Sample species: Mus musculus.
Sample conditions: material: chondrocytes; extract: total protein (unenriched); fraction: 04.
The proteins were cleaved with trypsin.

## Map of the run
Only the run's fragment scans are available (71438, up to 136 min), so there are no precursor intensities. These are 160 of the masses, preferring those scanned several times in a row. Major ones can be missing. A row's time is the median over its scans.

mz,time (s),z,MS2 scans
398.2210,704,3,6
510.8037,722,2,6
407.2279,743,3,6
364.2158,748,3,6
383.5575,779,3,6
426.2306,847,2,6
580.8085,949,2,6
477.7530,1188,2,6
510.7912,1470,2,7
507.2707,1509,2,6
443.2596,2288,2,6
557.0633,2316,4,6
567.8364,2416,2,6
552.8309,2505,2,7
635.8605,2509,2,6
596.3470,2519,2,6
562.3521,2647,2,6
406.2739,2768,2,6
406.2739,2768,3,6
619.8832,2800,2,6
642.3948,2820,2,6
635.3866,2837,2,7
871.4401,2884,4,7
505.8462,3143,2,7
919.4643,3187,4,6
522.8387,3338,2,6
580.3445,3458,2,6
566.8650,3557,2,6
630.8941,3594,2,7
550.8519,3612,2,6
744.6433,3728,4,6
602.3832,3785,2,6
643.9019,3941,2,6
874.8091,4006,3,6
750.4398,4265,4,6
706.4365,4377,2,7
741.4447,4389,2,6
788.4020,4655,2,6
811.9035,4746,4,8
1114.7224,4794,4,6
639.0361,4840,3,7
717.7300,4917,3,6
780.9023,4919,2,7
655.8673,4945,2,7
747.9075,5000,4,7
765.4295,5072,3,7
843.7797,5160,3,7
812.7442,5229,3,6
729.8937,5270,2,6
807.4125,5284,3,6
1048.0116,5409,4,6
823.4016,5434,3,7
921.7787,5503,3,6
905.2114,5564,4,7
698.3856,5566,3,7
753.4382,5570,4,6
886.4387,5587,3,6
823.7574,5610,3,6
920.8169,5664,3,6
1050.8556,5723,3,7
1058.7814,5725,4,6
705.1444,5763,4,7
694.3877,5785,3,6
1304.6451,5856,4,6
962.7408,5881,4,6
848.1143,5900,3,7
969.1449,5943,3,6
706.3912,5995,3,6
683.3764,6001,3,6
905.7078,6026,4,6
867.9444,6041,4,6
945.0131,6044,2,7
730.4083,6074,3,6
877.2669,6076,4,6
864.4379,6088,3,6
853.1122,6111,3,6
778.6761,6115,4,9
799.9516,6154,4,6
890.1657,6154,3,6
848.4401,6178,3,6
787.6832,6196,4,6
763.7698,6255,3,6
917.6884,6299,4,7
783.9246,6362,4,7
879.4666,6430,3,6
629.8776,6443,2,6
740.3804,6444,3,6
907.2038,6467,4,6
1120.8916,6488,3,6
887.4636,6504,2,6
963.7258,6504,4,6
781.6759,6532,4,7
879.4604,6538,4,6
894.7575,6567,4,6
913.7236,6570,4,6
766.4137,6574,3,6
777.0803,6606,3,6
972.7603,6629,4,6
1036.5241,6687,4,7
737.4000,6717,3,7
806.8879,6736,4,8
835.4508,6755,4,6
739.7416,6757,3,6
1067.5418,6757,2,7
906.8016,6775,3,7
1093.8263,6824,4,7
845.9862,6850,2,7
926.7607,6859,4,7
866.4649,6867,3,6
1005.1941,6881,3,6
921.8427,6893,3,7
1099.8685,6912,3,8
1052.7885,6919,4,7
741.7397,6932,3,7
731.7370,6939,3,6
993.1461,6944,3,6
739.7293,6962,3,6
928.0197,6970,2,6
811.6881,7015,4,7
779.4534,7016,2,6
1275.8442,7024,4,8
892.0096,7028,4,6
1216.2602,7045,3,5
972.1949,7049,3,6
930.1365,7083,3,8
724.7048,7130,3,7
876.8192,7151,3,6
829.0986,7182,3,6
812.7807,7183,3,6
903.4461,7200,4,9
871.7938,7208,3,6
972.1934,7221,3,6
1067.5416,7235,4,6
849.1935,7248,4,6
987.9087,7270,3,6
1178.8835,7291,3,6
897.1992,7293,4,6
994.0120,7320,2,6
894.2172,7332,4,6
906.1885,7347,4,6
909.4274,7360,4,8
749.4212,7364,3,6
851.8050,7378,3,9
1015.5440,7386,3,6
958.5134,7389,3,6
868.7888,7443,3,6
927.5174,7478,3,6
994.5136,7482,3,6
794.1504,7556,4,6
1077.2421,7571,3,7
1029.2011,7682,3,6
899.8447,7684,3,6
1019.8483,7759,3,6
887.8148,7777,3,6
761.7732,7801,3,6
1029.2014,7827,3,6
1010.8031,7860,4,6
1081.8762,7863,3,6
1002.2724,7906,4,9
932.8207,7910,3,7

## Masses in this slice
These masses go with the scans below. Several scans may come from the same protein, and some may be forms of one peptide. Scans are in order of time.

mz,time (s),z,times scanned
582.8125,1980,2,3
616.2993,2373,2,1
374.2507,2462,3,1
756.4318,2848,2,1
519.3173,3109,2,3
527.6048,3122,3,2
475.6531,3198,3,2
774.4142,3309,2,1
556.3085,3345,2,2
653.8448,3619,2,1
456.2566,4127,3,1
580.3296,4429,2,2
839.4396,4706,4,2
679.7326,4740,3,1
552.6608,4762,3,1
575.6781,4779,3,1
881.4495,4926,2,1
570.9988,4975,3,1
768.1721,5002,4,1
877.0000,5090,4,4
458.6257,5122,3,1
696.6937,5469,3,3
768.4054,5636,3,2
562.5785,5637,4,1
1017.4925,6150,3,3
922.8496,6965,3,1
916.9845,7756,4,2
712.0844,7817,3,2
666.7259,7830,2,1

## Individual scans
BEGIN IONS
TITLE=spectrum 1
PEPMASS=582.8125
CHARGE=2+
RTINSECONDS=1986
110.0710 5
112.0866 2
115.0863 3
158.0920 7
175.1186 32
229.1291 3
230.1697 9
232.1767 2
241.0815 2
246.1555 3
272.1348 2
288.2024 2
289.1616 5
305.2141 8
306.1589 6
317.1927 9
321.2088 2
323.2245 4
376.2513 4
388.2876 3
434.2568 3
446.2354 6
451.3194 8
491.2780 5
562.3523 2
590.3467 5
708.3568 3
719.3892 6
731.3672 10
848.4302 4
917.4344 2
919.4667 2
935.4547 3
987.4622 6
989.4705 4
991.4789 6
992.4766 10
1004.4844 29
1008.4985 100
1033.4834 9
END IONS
Top candidate: [+304.2071]-EGVEEAAR
Est. probability: 99%
Marked peaks:
mz,ion
175.1186,y1
246.1555,y2
317.1927,y3
446.2354,y4
731.3672,y7
434.2568,b1
491.2780,b2
590.3467,b3
719.3892,b4
848.4302,b5
919.4667,b6
158.0920,y1-NH3
229.1291,y2-NH3
562.3523,a3
112.0866,immonium R-NH3
305.2141,intact tag

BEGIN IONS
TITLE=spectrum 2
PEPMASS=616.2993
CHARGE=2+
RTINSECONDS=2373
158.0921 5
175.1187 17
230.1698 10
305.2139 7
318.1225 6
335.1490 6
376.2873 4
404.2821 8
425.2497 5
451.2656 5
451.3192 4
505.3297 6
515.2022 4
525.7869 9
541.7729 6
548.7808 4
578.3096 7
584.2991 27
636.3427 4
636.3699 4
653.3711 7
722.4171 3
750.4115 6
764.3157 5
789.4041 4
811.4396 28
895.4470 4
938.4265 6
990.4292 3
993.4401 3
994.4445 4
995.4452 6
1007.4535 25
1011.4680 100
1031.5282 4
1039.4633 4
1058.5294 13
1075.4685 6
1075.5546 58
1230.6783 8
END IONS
Top candidate: [+304.2071]-VTMNM[+15.9949]C[+57.0215]R
Est. probability: 98%
Marked peaks:
mz,ion
175.1187,y1
335.1490,y2
404.2821,b1
505.3297,b2
636.3699,b3
750.4115,b4
158.0921,y1-NH3
318.1225,y2-NH3
764.3157,y6-CH4SO
1039.4633,b6-H2O
376.2873,a1
722.4171,a4
584.2991,prec-CH4SO 2+
305.2139,intact tag
Probably mixed in: [+304.2071]-DGTPGGPGIR, charge 2, m/z 615.84; its peaks: b3 578.3096, y7 653.3711, b6 789.4041, y9 811.4396

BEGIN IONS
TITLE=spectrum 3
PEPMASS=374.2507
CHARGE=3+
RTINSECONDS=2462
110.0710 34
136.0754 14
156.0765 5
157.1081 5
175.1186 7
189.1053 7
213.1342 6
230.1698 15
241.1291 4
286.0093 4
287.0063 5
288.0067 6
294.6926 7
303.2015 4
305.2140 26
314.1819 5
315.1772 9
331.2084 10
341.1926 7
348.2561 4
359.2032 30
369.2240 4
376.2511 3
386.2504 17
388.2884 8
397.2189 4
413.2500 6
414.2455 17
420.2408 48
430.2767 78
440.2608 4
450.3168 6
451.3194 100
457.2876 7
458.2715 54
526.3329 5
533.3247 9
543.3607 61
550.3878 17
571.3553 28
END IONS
Top candidate: RTTVLVK[+304.2071]
Est. probability: 98%
Marked peaks:
mz,ion
451.3194,y1
550.3878,y2
359.2032,b3
458.2715,b4
571.3553,b5
241.1291,b2-NH3
341.1926,b3-H2O
440.2608,b4-H2O
331.2084,a3
430.2767,a4
543.3607,a5
305.2140,intact tag

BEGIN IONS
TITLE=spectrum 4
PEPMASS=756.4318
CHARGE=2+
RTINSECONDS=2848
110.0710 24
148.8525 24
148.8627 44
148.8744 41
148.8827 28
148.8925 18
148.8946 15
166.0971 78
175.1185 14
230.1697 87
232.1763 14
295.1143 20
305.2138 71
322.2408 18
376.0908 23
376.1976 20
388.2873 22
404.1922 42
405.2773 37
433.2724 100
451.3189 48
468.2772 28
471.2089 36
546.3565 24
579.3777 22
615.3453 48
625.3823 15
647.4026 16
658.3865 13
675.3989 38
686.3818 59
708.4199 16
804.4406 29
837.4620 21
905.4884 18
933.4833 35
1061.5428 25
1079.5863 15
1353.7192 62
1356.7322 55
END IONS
Top candidate: [+304.2071]-QLEEEQK[+304.2071]
Est. probability: 99%
Marked peaks:
mz,ion
451.3189,y1
579.3777,y2
708.4199,y3
837.4620,y4
1079.5863,y6
433.2724,b1
546.3565,b2
675.3989,b3
804.4406,b4
933.4833,b5
1061.5428,b6
405.2773,a1
647.4026,a3
905.4884,a5
305.2138,intact tag

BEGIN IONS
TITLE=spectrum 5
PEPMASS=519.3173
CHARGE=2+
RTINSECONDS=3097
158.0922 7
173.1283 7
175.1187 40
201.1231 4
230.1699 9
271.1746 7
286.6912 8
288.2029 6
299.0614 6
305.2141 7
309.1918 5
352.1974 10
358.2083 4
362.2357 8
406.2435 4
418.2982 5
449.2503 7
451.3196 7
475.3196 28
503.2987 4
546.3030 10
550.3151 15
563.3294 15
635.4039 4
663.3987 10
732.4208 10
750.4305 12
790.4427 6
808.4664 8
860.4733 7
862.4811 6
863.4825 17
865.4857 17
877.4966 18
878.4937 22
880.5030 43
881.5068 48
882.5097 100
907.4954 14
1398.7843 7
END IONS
Top candidate: [+304.2071]-GTSLSIR
Est. probability: 99%
Marked peaks:
mz,ion
175.1187,y1
288.2029,y2
362.2357,b1
550.3151,b3
663.3987,b4
750.4305,b5
158.0922,y1-NH3
271.1746,y2-NH3
358.2083,y3-NH3
732.4208,b5-H2O
635.4039,a4
305.2141,intact tag

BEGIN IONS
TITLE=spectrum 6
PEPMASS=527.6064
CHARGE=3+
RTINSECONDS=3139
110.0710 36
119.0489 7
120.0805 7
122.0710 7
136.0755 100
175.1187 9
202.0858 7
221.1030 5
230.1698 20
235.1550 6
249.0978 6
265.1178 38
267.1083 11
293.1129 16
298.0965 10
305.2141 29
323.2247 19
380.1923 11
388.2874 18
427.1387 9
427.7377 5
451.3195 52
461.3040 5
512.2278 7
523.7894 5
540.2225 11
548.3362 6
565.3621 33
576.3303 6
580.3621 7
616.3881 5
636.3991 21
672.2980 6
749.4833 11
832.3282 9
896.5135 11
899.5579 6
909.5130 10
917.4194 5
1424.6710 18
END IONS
Top candidate: YEIEHC[+57.0215]LANK[+304.2071]
Est. probability: 99%
Marked peaks:
mz,ion
451.3195,y1
565.3621,y2
636.3991,y3
749.4833,y4
909.5130,y5
523.7894,y6 2+
293.1129,b2
672.2980,b5
832.3282,b6
548.3362,y2-NH3
265.1178,a2
249.0978,internal EH-H2O
267.1083,internal EH
298.0965,internal HC[+57.0215]
380.1923,internal IEH
427.1387,internal EHC[+57.0215]
540.2225,internal IEHC[+57.0215]
110.0710,immonium H
136.0755,immonium Y
305.2141,intact tag

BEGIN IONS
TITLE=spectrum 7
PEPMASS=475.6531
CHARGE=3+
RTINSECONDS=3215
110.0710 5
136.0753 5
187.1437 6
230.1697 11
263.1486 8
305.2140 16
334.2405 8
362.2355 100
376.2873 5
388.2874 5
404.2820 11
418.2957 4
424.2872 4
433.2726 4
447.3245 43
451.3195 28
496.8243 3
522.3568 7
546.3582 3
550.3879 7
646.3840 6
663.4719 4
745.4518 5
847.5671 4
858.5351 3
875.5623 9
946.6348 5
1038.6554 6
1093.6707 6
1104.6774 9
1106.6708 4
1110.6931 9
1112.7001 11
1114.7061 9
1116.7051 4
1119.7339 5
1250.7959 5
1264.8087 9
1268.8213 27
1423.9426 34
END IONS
Against scan 3, the neutral mass is about 304.21 Da heavier. The peaks in common include scan 3's y1 and y2. Moved by the same mass: that scan's b5 to 875.5623.
Top candidate: [+304.2071]-RTTVLVK[+304.2071]
Est. probability: 90%
Marked peaks:
mz,ion
451.3195,y1
550.3879,y2
663.4719,y3
875.5623,b5
946.6348,y6-H2O
646.3840,b3-NH3
745.4518,b4-NH3
858.5351,b5-NH3
847.5671,a5
305.2140,intact tag

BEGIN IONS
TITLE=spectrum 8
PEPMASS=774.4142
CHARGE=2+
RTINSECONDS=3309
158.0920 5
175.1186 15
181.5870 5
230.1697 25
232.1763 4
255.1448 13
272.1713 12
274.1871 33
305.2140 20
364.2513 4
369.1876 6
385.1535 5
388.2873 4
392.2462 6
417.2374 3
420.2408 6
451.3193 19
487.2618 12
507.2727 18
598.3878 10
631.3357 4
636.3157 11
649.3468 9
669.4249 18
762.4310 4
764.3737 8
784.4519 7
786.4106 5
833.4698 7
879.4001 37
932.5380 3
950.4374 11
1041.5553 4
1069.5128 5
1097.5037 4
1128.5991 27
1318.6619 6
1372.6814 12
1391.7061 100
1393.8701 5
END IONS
Top candidate: [+304.2071]-SDEQDAFK[+304.2071]
Est. probability: 99%
Marked peaks:
mz,ion
451.3193,y1
598.3878,y2
669.4249,y3
784.4519,y4
1041.5553,y6
392.2462,b1
507.2727,b2
636.3157,b3
764.3737,b4
879.4001,b5
950.4374,b6
1097.5037,b7
364.2513,a1
1069.5128,a7
305.2140,intact tag
Probably mixed in: [+304.2071]-DGATLAVETNPR, charge 2, m/z 774.42; its peaks: y1 175.1186, y2 272.1713, y4 487.2618, b4 649.3468, b5 762.4310, y7 786.4106, b6 833.4698, b7 932.5380, y11 1128.5991

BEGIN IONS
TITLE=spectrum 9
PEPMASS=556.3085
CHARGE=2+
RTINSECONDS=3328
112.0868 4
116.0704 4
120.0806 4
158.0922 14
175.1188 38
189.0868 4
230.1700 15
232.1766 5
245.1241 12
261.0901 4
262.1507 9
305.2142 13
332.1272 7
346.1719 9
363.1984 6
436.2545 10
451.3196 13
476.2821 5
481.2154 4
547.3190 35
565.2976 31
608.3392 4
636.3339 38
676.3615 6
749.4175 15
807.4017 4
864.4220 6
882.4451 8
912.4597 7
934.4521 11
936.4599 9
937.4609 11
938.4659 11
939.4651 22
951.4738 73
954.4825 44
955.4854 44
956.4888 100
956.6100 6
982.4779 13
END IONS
Top candidate: [+304.2071]-MEALTSR
Est. probability: 99%
Marked peaks:
mz,ion
175.1188,y1
262.1507,y2
363.1984,y3
476.2821,y4
547.3190,y5
676.3615,y6
436.2545,b1
565.2976,b2
636.3339,b3
749.4175,b4
158.0922,y1-NH3
245.1241,y2-NH3
346.1719,y3-NH3
608.3392,a3
112.0868,immonium R-NH3
305.2142,intact tag

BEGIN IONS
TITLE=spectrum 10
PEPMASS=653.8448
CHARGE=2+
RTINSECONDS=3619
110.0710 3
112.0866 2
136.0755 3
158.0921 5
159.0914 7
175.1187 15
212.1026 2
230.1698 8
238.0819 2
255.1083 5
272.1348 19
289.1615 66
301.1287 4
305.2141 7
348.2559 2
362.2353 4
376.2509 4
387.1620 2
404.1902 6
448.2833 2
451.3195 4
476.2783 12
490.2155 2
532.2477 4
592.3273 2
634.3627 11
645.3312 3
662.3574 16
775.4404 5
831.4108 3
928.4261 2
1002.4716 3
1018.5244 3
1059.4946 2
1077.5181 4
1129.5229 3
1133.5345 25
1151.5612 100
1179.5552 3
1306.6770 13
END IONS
Top candidate: [+304.2071]-GNWLQDNR
Est. probability: 99%
Marked peaks:
mz,ion
175.1187,y1
289.1615,y2
404.1902,y3
532.2477,y4
645.3312,y5
831.4108,y6
362.2353,b1
476.2783,b2
662.3574,b3
775.4404,b4
1018.5244,b6
158.0921,y1-NH3
272.1348,y2-NH3
387.1620,y3-NH3
928.4261,y7-NH3
448.2833,a2
634.3627,a3
1306.6770,prec
301.1287,internal NW
112.0866,immonium R-NH3
159.0914,immonium W
305.2141,intact tag

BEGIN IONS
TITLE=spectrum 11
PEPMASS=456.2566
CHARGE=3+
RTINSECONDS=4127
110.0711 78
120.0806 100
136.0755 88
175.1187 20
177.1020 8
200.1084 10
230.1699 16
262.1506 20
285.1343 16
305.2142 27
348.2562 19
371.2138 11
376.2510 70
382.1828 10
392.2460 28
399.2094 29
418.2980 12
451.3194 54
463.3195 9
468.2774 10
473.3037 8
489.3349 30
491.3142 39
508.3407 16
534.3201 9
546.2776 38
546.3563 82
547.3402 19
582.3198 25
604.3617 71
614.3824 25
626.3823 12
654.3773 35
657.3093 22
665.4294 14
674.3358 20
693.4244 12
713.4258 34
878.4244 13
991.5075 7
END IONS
Top candidate: [+304.2071]-ALGFQFHSR
Est. probability: 99%
Marked peaks:
mz,ion
175.1187,y1
262.1506,y2
399.2094,y3
200.1084,y3 2+
546.2776,y4
674.3358,y5
878.4244,y7
991.5075,y8
376.2510,b1
489.3349,b2
546.3563,b3
693.4244,b4
382.1828,y3-NH3
657.3093,y5-NH3
348.2562,a1
665.4294,a4
285.1343,internal FH
110.0711,immonium H
120.0806,immonium F
305.2142,intact tag

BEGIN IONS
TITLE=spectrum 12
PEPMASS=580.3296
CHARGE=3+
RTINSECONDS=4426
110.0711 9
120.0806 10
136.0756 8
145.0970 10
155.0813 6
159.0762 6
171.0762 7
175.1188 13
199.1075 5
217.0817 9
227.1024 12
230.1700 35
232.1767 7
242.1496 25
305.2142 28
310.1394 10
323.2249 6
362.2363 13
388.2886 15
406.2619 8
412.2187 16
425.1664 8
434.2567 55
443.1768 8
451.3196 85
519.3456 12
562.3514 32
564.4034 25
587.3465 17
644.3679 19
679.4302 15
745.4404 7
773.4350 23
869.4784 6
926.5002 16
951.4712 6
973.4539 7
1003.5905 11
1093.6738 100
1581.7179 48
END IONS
Top candidate: [+304.2071]-ELPETDADLK[+304.2071]
Est. probability: 99%
Marked peaks:
mz,ion
451.3196,y1
564.4034,y2
679.4302,y3
434.2567,b1
773.4350,b4
406.2619,a1
519.3456,a2
745.4404,a4
443.1768,internal PETD
305.2142,intact tag

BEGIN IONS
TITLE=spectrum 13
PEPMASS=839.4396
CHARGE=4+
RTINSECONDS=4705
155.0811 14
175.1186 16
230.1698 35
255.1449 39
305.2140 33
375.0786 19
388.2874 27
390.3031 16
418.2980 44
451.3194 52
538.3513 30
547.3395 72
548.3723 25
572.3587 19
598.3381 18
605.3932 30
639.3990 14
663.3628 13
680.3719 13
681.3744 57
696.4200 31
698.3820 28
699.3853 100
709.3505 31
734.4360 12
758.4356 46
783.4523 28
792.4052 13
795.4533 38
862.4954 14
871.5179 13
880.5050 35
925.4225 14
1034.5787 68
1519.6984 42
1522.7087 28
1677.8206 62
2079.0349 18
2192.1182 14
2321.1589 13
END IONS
Top candidate: [+304.2071]-LEPNLGEDDEDK[+304.2071]DLEPGPSGTSK[+304.2071]
Est. probability: 99%
Marked peaks:
mz,ion
451.3194,y1
538.3513,y2
639.3990,y3
696.4200,y4
783.4523,y5
880.5050,y6
1034.5787,y8
418.2980,b1
547.3395,b2
758.4356,b4
871.5179,b5
2079.0349,b13
2192.1182,b14
2321.1589,b15
862.4954,y6-H2O
390.3031,a1
155.0811,internal PG
663.3628,internal DK[+304.2071]D
792.4052,internal DEDK[+304.2071]
305.2140,intact tag

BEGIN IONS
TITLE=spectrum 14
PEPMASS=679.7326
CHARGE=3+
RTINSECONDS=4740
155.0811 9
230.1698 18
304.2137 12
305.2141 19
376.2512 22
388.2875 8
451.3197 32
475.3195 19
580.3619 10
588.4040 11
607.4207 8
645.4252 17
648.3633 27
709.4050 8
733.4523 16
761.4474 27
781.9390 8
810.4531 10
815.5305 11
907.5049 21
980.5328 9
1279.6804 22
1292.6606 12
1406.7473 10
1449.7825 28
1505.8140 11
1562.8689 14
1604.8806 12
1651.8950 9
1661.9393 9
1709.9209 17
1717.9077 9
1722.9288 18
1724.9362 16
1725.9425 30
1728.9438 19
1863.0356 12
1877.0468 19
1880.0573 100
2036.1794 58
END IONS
Top candidate: [+304.2071]-AVIGIGIEEEDRK[+304.2071]
Est. probability: 99%
Marked peaks:
mz,ion
451.3197,y1
607.4207,y2
304.2137,y2 2+
980.5328,y5
1279.6804,y8
1449.7825,y10
1562.8689,y11
781.9390,y11 2+
1661.9393,y12
376.2512,b1
475.3195,b2
588.4040,b3
645.4252,b4
815.5305,b6
305.2141,intact tag
Probably mixed in: [+304.2071]-QASGIPGLTPTEEK[+304.2071], charge 3, m/z 679.39; its peaks: y2 580.3619, b4 648.3633, y3 709.4050, b5 761.4474, y4 810.4531, y5 907.5049

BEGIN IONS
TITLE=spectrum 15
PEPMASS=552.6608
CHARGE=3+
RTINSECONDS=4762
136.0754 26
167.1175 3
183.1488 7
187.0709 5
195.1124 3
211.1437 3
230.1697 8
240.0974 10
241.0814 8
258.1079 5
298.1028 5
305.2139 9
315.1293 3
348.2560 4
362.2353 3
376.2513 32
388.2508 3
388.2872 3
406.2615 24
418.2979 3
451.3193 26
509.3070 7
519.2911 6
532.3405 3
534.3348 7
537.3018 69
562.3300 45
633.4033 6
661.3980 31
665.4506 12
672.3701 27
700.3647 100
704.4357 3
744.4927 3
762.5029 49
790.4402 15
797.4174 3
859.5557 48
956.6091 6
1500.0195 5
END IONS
Top candidate: [+304.2071]-TMYPPPITK[+304.2071]
Est. probability: 99%
Marked peaks:
mz,ion
451.3193,y1
665.4506,y3
762.5029,y4
859.5557,y5
956.6091,y6
406.2615,b1
537.3018,b2
700.3647,b3
797.4174,b4
744.4927,y4-H2O
519.2911,b2-H2O
509.3070,a2
672.3701,a3
167.1175,internal PP-CO
183.1488,internal PI-CO
195.1124,internal PP
211.1437,internal PI
136.0754,immonium Y
305.2139,intact tag

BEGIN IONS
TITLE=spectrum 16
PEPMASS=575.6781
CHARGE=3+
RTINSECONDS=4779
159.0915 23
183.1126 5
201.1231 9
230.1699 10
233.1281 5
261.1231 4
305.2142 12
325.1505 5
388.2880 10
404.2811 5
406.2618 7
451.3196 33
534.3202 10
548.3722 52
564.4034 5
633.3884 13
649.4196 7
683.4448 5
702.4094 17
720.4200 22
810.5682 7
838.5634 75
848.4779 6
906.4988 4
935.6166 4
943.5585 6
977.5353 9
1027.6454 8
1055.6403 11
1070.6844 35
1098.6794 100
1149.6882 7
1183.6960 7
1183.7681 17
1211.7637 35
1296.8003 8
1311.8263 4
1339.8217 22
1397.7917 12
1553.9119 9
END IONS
Top candidate: [+304.2071]-QTVSWAVTPK[+304.2071]
Est. probability: 98%
Marked peaks:
mz,ion
451.3196,y1
548.3722,y2
649.4196,y3
534.3202,b2
633.3884,b3
720.4200,b4
906.4988,b5
977.5353,b6
702.4094,b4-H2O
159.0915,immonium W
305.2142,intact tag

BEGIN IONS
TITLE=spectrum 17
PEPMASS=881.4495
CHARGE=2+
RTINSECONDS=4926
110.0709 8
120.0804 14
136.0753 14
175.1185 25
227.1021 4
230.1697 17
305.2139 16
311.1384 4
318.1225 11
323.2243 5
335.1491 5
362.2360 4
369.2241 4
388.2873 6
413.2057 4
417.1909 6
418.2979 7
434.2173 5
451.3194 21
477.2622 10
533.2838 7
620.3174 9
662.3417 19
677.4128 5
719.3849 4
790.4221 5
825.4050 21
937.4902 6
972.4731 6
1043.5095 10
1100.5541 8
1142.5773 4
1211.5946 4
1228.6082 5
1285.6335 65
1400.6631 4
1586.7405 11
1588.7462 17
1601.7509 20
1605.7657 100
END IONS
Top candidate: [+304.2071]-GDGQYFAVSVVC[+57.0215]R
Est. probability: 99%
Marked peaks:
mz,ion
175.1185,y1
335.1491,y2
434.2173,y3
533.2838,y4
620.3174,y5
719.3849,y6
790.4221,y7
937.4902,y8
1100.5541,y9
1228.6082,y10
1285.6335,y11
1400.6631,y12
362.2360,b1
477.2622,b2
662.3417,b4
825.4050,b5
972.4731,b6
1043.5095,b7
1142.5773,b8
318.1225,y2-NH3
417.1909,y3-NH3
1211.5946,b9-H2O
311.1384,internal YF
120.0804,immonium F
136.0753,immonium Y
305.2139,intact tag

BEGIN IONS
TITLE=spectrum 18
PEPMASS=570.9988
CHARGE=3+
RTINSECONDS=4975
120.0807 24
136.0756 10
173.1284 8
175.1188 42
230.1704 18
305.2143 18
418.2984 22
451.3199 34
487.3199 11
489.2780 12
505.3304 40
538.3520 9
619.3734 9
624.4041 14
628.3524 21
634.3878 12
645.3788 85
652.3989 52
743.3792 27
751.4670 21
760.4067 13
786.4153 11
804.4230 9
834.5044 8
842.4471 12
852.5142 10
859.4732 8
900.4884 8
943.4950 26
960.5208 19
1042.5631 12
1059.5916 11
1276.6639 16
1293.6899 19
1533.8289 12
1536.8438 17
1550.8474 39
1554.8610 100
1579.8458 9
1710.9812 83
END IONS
Top candidate: [+304.2071]-LSFVTVDSNLRR
Est. probability: 99%
Marked peaks:
mz,ion
175.1188,y1
645.3788,y5
760.4067,y6
859.4732,y7
960.5208,y8
1059.5916,y9
1293.6899,y11
418.2984,b1
505.3304,b2
652.3989,b3
751.4670,b4
852.5142,b5
628.3524,y5-NH3
743.3792,y6-NH3
842.4471,y7-NH3
943.4950,y8-NH3
1042.5631,y9-NH3
1276.6639,y11-NH3
487.3199,b2-H2O
634.3878,b3-H2O
834.5044,b5-H2O
624.4041,a3
1710.9812,prec
120.0807,immonium F
305.2143,intact tag

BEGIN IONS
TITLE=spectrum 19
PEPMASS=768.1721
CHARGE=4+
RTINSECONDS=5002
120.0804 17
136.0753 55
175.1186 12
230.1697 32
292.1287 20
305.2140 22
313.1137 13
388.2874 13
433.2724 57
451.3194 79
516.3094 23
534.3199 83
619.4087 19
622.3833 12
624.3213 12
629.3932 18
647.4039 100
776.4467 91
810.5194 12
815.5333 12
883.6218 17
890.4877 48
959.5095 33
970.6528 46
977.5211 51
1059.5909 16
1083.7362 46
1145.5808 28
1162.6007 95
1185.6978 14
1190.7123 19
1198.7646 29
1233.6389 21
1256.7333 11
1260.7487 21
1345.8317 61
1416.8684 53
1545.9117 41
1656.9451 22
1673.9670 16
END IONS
Top candidate: [+304.2071]-QTIENSQGAYQEAFDISK[+304.2071]K[+304.2071]
Est. probability: 99%
Marked peaks:
mz,ion
451.3194,y1
883.6218,y2
970.6528,y3
1083.7362,y4
1198.7646,y5
1345.8317,y6
1416.8684,y7
1545.9117,y8
1673.9670,y9
433.2724,b1
534.3199,b2
647.4039,b3
776.4467,b4
890.4877,b5
977.5211,b6
1162.6007,b8
1233.6389,b9
1656.9451,y9-NH3
516.3094,b2-H2O
629.3932,b3-H2O
959.5095,b6-H2O
1145.5808,b8-NH3
619.4087,a3
292.1287,internal YQ
120.0804,immonium F
136.0753,immonium Y
305.2140,intact tag

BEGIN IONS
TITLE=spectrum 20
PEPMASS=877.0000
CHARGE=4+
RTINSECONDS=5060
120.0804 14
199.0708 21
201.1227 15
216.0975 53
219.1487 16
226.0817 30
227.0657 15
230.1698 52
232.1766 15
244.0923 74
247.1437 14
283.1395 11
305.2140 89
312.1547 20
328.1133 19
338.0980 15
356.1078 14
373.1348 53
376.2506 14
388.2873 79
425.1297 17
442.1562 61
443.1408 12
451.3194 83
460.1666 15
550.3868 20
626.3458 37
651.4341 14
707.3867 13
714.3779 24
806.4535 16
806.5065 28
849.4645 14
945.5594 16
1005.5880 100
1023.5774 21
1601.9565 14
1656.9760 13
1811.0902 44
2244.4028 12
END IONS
Top candidate: NEESLVFVQTDK[+304.2071]PIYK[+304.2071]PEQTVK[+304.2071]
Est. probability: 90%
Marked peaks:
mz,ion
451.3194,y1
550.3868,y2
651.4341,y3
1005.5880,y6
1811.0902,y10
244.0923,b2
373.1348,b3
460.1666,b4
226.0817,b2-H2O
227.0657,b2-NH3
356.1078,b3-NH3
442.1562,b4-H2O
443.1408,b4-NH3
216.0975,a2
201.1227,internal SL
219.1487,internal VF-CO
247.1437,internal VF
806.5065,internal K[+304.2071]PIY
120.0804,immonium F
305.2140,intact tag

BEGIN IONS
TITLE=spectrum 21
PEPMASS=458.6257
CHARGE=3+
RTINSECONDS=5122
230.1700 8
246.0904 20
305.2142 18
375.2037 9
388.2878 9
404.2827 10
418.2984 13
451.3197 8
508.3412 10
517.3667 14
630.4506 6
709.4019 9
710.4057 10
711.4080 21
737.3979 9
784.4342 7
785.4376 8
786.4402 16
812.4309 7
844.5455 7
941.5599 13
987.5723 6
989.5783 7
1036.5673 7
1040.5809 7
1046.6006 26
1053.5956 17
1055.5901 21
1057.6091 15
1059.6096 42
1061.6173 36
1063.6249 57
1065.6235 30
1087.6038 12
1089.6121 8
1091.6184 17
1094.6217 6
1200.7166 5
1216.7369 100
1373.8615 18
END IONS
Top candidate: [+304.2071]-VLLVDGK[+304.2071] and a sodium ion in place of a proton (+21.982 Da), position not fixed by the fragments
Est. probability: 40%
Marked peaks:
mz,ion
451.3197,y1
508.3412,y2
404.2827,b1
517.3667,b2
630.4506,b3
1373.8615,prec
305.2142,intact tag

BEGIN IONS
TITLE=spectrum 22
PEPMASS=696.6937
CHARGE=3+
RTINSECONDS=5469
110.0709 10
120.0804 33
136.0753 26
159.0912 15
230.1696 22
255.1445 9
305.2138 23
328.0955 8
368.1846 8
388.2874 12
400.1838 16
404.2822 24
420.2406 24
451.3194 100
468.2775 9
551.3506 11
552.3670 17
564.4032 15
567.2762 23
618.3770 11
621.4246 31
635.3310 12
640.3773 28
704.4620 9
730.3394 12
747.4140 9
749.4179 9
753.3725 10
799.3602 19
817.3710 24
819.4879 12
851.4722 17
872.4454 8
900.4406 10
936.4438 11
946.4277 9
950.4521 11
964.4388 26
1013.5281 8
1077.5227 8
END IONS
Top candidate: [+304.2071]-DM[+15.9949]YSFLQDM[+15.9949]GLK[+304.2071]
Est. probability: 99%
Marked peaks:
mz,ion
451.3194,y1
564.4032,y2
621.4246,y3
420.2406,b1
567.2762,b2
730.3394,b3
817.3710,b4
964.4388,b5
1077.5227,b6
704.4620,y4-CH4SO
819.4879,y5-CH4SO
753.3725,b4-CH4SO
799.3602,b4-H2O
900.4406,b5-CH4SO
946.4277,b5-H2O
1013.5281,b6-CH4SO
936.4438,a5
120.0804,immonium F
136.0753,immonium Y
305.2138,intact tag

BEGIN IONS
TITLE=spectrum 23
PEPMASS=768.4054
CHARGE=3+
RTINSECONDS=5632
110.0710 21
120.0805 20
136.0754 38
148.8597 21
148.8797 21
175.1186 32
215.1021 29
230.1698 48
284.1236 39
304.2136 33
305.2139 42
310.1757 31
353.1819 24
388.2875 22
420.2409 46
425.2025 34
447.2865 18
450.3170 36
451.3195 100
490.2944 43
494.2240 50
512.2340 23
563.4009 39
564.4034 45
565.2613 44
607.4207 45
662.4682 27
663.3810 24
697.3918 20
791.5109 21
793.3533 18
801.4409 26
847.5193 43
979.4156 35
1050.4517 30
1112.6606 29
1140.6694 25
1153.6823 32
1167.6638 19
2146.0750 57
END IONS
Top candidate: [+304.2071]-DDEEADAIYAALDK[+304.2071]R
Est. probability: 99%
Marked peaks:
mz,ion
175.1186,y1
607.4207,y2
304.2136,y2 2+
1140.6694,y7
420.2409,b1
793.3533,b4
979.4156,b6
1050.4517,b7
136.0754,immonium Y
305.2139,intact tag

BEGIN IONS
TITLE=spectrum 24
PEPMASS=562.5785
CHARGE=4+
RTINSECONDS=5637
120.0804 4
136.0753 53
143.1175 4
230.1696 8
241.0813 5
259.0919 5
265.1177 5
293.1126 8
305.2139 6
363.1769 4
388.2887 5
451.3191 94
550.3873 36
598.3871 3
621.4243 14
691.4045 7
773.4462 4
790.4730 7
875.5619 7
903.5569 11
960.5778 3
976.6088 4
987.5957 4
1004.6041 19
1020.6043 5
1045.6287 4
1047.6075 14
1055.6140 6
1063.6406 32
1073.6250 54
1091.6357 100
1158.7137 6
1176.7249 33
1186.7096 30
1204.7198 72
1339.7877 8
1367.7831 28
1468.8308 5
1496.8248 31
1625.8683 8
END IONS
Top candidate: [+304.2071]-RTEVLTSLYEEAVK[+304.2071] with an M+1 precursor
Est. probability: 99%
Marked peaks:
mz,ion
451.3191,y1
550.3873,y2
621.4243,y3
691.4045,b3
790.4730,b4
903.5569,b5
1004.6041,b6
1091.6357,b7
1204.7198,b8
1367.7831,b9
1496.8248,b10
1625.8683,b11
773.4462,b4-NH3
1073.6250,b7-H2O
1186.7096,b8-H2O
875.5619,a5
976.6088,a6
1063.6406,a7
1176.7249,a8
1339.7877,a9
1468.8308,a10
241.0813,internal EE-H2O
259.0919,internal EE
265.1177,internal YE-CO
293.1126,internal YE
136.0753,immonium Y
305.2139,intact tag

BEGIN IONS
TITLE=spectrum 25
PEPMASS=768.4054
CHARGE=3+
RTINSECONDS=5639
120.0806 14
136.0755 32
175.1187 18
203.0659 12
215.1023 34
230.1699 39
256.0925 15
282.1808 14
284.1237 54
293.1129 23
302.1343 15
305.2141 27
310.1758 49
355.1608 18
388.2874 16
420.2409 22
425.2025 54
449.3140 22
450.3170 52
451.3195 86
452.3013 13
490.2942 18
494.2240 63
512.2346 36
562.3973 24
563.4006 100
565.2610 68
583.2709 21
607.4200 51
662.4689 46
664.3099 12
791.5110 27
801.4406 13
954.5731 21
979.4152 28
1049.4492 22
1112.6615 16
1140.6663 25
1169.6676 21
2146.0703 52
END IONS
Same precursor as scan 23 and at about the same time. The peaks in common include that scan's b1, b6, y1, y2 and y7.
Top candidate: [+304.2071]-DDEEADAIYAALDK[+304.2071]R
Est. probability: 90%
Marked peaks:
mz,ion
175.1187,y1
607.4200,y2
1140.6663,y7
420.2409,b1
664.3099,b3
979.4152,b6
136.0755,immonium Y
305.2141,intact tag

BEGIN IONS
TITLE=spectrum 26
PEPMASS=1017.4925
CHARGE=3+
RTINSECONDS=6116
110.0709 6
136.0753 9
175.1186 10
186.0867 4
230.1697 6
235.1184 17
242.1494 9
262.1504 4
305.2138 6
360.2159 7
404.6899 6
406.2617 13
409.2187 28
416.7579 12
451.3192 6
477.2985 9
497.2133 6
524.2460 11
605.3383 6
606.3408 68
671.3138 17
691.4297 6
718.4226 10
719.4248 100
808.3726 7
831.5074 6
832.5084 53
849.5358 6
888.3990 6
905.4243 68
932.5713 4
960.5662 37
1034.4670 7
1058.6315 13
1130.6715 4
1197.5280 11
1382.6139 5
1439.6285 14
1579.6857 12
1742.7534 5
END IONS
Top candidate: [+304.2071]-TAELLQVANYGM[+15.9949]GGQYEPHFDFSR
Est. probability: 99%
Marked peaks:
mz,ion
175.1186,y1
262.1504,y2
409.2187,y3
524.2460,y4
671.3138,y5
808.3726,y6
404.6899,y6 2+
905.4243,y7
1034.4670,y8
1197.5280,y9
1382.6139,y11
1439.6285,y12
406.2617,b1
477.2985,b2
606.3408,b3
719.4248,b4
832.5084,b5
960.5662,b6
1130.6715,b8
888.3990,y7-NH3
1579.6857,y14-CH4SO
1742.7534,y15-CH4SO
691.4297,a4
932.5713,a6
186.0867,internal AN
235.1184,internal PH
242.1494,internal LQ
497.2133,internal PHFD
110.0709,immonium H
136.0753,immonium Y
305.2138,intact tag

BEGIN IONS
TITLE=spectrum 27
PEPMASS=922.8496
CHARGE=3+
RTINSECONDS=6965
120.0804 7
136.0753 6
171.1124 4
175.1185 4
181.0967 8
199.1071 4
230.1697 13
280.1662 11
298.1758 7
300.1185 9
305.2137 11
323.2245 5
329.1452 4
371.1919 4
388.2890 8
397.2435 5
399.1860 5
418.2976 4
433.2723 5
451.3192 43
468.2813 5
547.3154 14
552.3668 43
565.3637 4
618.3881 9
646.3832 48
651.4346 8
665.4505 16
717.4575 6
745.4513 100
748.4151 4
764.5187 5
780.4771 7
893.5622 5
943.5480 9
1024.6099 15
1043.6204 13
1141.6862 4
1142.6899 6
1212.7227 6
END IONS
Top candidate: unknown

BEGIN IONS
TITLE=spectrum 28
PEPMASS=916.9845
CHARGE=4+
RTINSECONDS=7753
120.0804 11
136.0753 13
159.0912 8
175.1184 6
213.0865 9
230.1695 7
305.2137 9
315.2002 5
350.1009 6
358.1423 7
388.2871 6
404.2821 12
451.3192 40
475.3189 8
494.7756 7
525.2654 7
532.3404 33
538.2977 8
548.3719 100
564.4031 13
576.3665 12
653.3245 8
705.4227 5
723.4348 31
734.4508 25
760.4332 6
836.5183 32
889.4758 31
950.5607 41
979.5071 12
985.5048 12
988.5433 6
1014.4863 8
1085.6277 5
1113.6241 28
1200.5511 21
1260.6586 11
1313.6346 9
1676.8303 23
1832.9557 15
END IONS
Top candidate: [+304.2071]-VATFLNYM[+15.9949]SDVEAGGATVFPDLGAAIWPK[+304.2071]
Est. probability: 90%
Marked peaks:
mz,ion
451.3192,y1
548.3719,y2
734.4508,y3
404.2821,b1
475.3189,b2
576.3665,b3
723.4348,b4
836.5183,b5
950.5607,b6
1113.6241,b7
1260.6586,b8
705.4227,b4-H2O
1085.6277,a7
1832.9557,prec 2+
213.0865,internal PD
350.1009,internal M[+15.9949]SD
525.2654,internal PDLGAA
120.0804,immonium F
136.0753,immonium Y
159.0912,immonium W
305.2137,intact tag
Probably mixed in: [+304.2071]-AGVPMEVMGLM[+15.9949]LGEFVDDYTVR, charge 3, m/z 917.12; its peaks: y1 175.1184, b3 532.3404, y4 538.2977, y5 653.3245, b5 760.4332, b6 889.4758, b7 988.5433, y8 1014.4863, y10 1200.5511, y11 1313.6346

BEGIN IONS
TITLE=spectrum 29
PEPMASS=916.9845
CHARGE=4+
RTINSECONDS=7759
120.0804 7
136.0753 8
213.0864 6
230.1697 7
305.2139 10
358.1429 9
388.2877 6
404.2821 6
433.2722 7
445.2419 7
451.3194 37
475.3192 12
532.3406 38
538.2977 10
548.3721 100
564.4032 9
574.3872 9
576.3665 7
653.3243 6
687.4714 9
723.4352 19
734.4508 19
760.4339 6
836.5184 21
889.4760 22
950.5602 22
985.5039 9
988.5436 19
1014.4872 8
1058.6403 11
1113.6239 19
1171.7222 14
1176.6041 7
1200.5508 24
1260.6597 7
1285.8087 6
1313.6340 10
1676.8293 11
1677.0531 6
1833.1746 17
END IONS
Same precursor as scan 28 and at about the same time. Shared peaks include that scan's b4, b5, b6, b7, b8, y1, y2 and y3.
Top candidate: [+304.2071]-VATFLNYM[+15.9949]SDVEAGGATVFPDLGAAIWPK[+304.2071]
Est. probability: 90%
Marked peaks:
mz,ion
451.3194,y1
548.3721,y2
734.4508,y3
404.2821,b1
475.3192,b2
576.3665,b3
723.4352,b4
836.5184,b5
950.5602,b6
1113.6239,b7
1260.6597,b8
213.0864,internal PD
445.2419,internal TVFP
120.0804,immonium F
136.0753,immonium Y
305.2139,intact tag
Probably mixed in: [+304.2071]-AGVPMEVMGLM[+15.9949]LGEFVDDYTVR, charge 3, m/z 917.12; its peaks: b2 433.2722, b3 532.3406, y4 538.2977, y5 653.3243, b5 760.4339, b6 889.4760, b7 988.5436, y8 1014.4872, b9 1176.6041, y10 1200.5508, y11 1313.6340

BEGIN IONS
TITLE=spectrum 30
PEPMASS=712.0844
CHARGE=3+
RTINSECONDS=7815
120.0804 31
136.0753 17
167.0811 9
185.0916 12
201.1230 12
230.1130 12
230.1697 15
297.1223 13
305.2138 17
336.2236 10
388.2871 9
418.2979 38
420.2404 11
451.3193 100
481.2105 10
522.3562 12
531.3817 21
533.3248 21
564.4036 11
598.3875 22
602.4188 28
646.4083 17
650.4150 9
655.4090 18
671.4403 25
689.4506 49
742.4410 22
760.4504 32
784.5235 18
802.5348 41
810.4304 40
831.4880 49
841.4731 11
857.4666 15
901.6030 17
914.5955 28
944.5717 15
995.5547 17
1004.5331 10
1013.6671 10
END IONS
Top candidate: [+304.2071]-ILASLVTQFDSGFK[+304.2071]
Est. probability: 99%
Marked peaks:
mz,ion
451.3193,y1
598.3875,y2
655.4090,y3
742.4410,y4
857.4666,y5
1004.5331,y6
418.2979,b1
531.3817,b2
602.4188,b3
689.4506,b4
802.5348,b5
901.6030,b6
671.4403,b4-H2O
784.5235,b5-H2O
201.1230,internal SL
230.1130,internal TQ
120.0804,immonium F
305.2138,intact tag

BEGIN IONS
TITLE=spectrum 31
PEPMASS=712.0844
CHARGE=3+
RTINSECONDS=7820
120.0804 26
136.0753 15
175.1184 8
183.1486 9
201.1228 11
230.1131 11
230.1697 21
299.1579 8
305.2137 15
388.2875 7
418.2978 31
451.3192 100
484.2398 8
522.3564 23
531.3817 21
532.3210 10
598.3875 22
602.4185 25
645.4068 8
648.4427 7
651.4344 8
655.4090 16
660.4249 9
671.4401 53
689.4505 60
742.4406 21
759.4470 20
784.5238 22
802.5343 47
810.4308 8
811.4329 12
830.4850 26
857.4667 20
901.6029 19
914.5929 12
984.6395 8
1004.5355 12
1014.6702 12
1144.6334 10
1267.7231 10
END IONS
The same precursor as scan 30 and at about the same time. Shared peaks include scan 30's b5, b6, y1, y2, y3, y4, y5 and y6.
Top candidate: [+304.2071]-ILASLVTQFDSGFK[+304.2071]
Est. probability: 99%
Marked peaks:
mz,ion
451.3192,y1
598.3875,y2
655.4090,y3
742.4406,y4
857.4667,y5
1004.5355,y6
418.2978,b1
531.3817,b2
602.4185,b3
689.4505,b4
802.5343,b5
901.6029,b6
671.4401,b4-H2O
784.5238,b5-H2O
984.6395,b7-H2O
201.1228,internal SL
230.1131,internal TQ
120.0804,immonium F
305.2137,intact tag

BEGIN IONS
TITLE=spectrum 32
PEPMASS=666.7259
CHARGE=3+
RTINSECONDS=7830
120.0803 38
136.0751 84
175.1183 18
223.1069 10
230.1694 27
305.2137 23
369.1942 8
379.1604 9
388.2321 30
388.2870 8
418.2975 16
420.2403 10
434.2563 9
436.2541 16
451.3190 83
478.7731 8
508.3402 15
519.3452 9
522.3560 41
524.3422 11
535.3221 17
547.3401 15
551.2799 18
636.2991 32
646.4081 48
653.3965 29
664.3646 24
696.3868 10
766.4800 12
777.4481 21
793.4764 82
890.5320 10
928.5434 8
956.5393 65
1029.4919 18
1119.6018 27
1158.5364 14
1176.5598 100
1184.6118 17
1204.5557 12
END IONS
Top candidate: [+304.2071]-ELVFYYLIMAK[+304.2071]
Est. probability: 99%
Marked peaks:
mz,ion
451.3190,y1
522.3560,y2
653.3965,y3
766.4800,y4
434.2563,b1
547.3401,b2
646.4081,b3
793.4764,b4
956.5393,b5
1119.6018,b6
519.3452,a2
928.5434,a5
120.0803,immonium F
136.0751,immonium Y
305.2137,intact tag

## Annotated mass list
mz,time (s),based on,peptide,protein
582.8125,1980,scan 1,[+304.2071]-EGVEEAAR,Timm44
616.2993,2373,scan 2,[+304.2071]-VTMNM[+15.9949]C[+57.0215]R,"A2M of Bos taurus, a contaminant"
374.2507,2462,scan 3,RTTVLVK[+304.2071],"A2M of Bos taurus, a contaminant"
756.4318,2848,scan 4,[+304.2071]-QLEEEQK[+304.2071],Sympk (or a close relative)
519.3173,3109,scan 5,[+304.2071]-GTSLSIR,"A2M of Bos taurus, a contaminant"
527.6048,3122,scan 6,YEIEHC[+57.0215]LANK[+304.2071],"A2M of Bos taurus, a contaminant"
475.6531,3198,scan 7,[+304.2071]-RTTVLVK[+304.2071],"A2M of Bos taurus, a contaminant"
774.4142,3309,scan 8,[+304.2071]-SDEQDAFK[+304.2071],a variant or close relative of P4ha2
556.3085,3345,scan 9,[+304.2071]-MEALTSR,P4ha2
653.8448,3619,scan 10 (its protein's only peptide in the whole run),[+304.2071]-GNWLQDNR,Ramac (rests on one peptide)
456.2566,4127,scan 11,[+304.2071]-ALGFQFHSR,Timm44
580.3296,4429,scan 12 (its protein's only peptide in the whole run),[+304.2071]-ELPETDADLK[+304.2071],Hpf1 (rests on one peptide)
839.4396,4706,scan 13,[+304.2071]-LEPNLGEDDEDK[+304.2071]DLEPGPSGTSK[+304.2071],Sympk
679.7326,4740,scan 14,[+304.2071]-AVIGIGIEEEDRK[+304.2071],Prpf6
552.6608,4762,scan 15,[+304.2071]-TMYPPPITK[+304.2071],Elp1
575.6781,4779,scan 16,[+304.2071]-QTVSWAVTPK[+304.2071],"A2M of Bos taurus, a contaminant"
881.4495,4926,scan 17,[+304.2071]-GDGQYFAVSVVC[+57.0215]R,Elp1
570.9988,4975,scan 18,[+304.2071]-LSFVTVDSNLRR,"A2M of Bos taurus, a contaminant"
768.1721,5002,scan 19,[+304.2071]-QTIENSQGAYQEAFDISK[+304.2071]K[+304.2071],Ywhaq
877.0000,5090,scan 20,NEESLVFVQTDK[+304.2071]PIYK[+304.2071]PEQTVK[+304.2071],"A2M of Bos taurus, a contaminant"
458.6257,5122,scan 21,[+304.2071]-VLLVDGK[+304.2071] with a sodium ion in place of a proton (+21.982 Da) (unlocalised) (only a guess),"A2M of Bos taurus, a contaminant, if the peptide is right"
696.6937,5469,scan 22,[+304.2071]-DM[+15.9949]YSFLQDM[+15.9949]GLK[+304.2071],"A2M of Bos taurus, a contaminant"
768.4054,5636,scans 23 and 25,[+304.2071]-DDEEADAIYAALDK[+304.2071]R,Prpf6
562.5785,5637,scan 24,[+304.2071]-RTEVLTSLYEEAVK[+304.2071] with an M+1 precursor,"A2M of Bos taurus, a contaminant"
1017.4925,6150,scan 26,[+304.2071]-TAELLQVANYGM[+15.9949]GGQYEPHFDFSR,P4ha2
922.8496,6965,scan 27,not assigned,-
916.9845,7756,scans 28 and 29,[+304.2071]-VATFLNYM[+15.9949]SDVEAGGATVFPDLGAAIWPK[+304.2071],P4ha2
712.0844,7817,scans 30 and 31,[+304.2071]-ILASLVTQFDSGFK[+304.2071],Sympk
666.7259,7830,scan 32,[+304.2071]-ELVFYYLIMAK[+304.2071],"A2M of Bos taurus, a contaminant"

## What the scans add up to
- Scans 1 and 11: 2 peptides of Mitochondrial import inner membrane translocase subunit TIM44 (Timm44, O35857). These scans cover residues 147-154 and 360-368 of its 452 residues.
- Scans 2, 3, 5, 6, 7, 16, 18, 20, 22, 24 and 32: 10 peptides of Alpha-2-macroglobulin (A2M, Q7SIH1, Bos taurus), a common contaminant. These scans cover residues 117-145, 264-270, 350-361, 416-422, 492-502, 558-567, 667-678, 855-864 and 1200-1213 of its 1510 residues. Scan 21 may belong here too.
- Scans 4, 13, 30 and 31: 3 peptides of Symplekin (Sympk, Q80X82). These scans cover residues 362-384, 588-601 and 1166-1172 of its 1288 residues. 1 of the peptides could also come from a close relative.
- Scans 8, 9, 26, 28 and 29: 4 peptides of Prolyl 4-hydroxylase subunit alpha-2 (P4ha2, Q60716) or of its close relatives.
- Scans 14, 23 and 25: 2 peptides of Pre-mRNA-processing factor 6 (Prpf6, Q91YR7). These scans cover residues 97-111 and 528-540 of its 941 residues.
- Scans 15 and 17: 2 peptides of Elongator complex protein 1 (Elp1, Q7TT37). These scans cover residues 202-214 and 796-804 of its 1333 residues.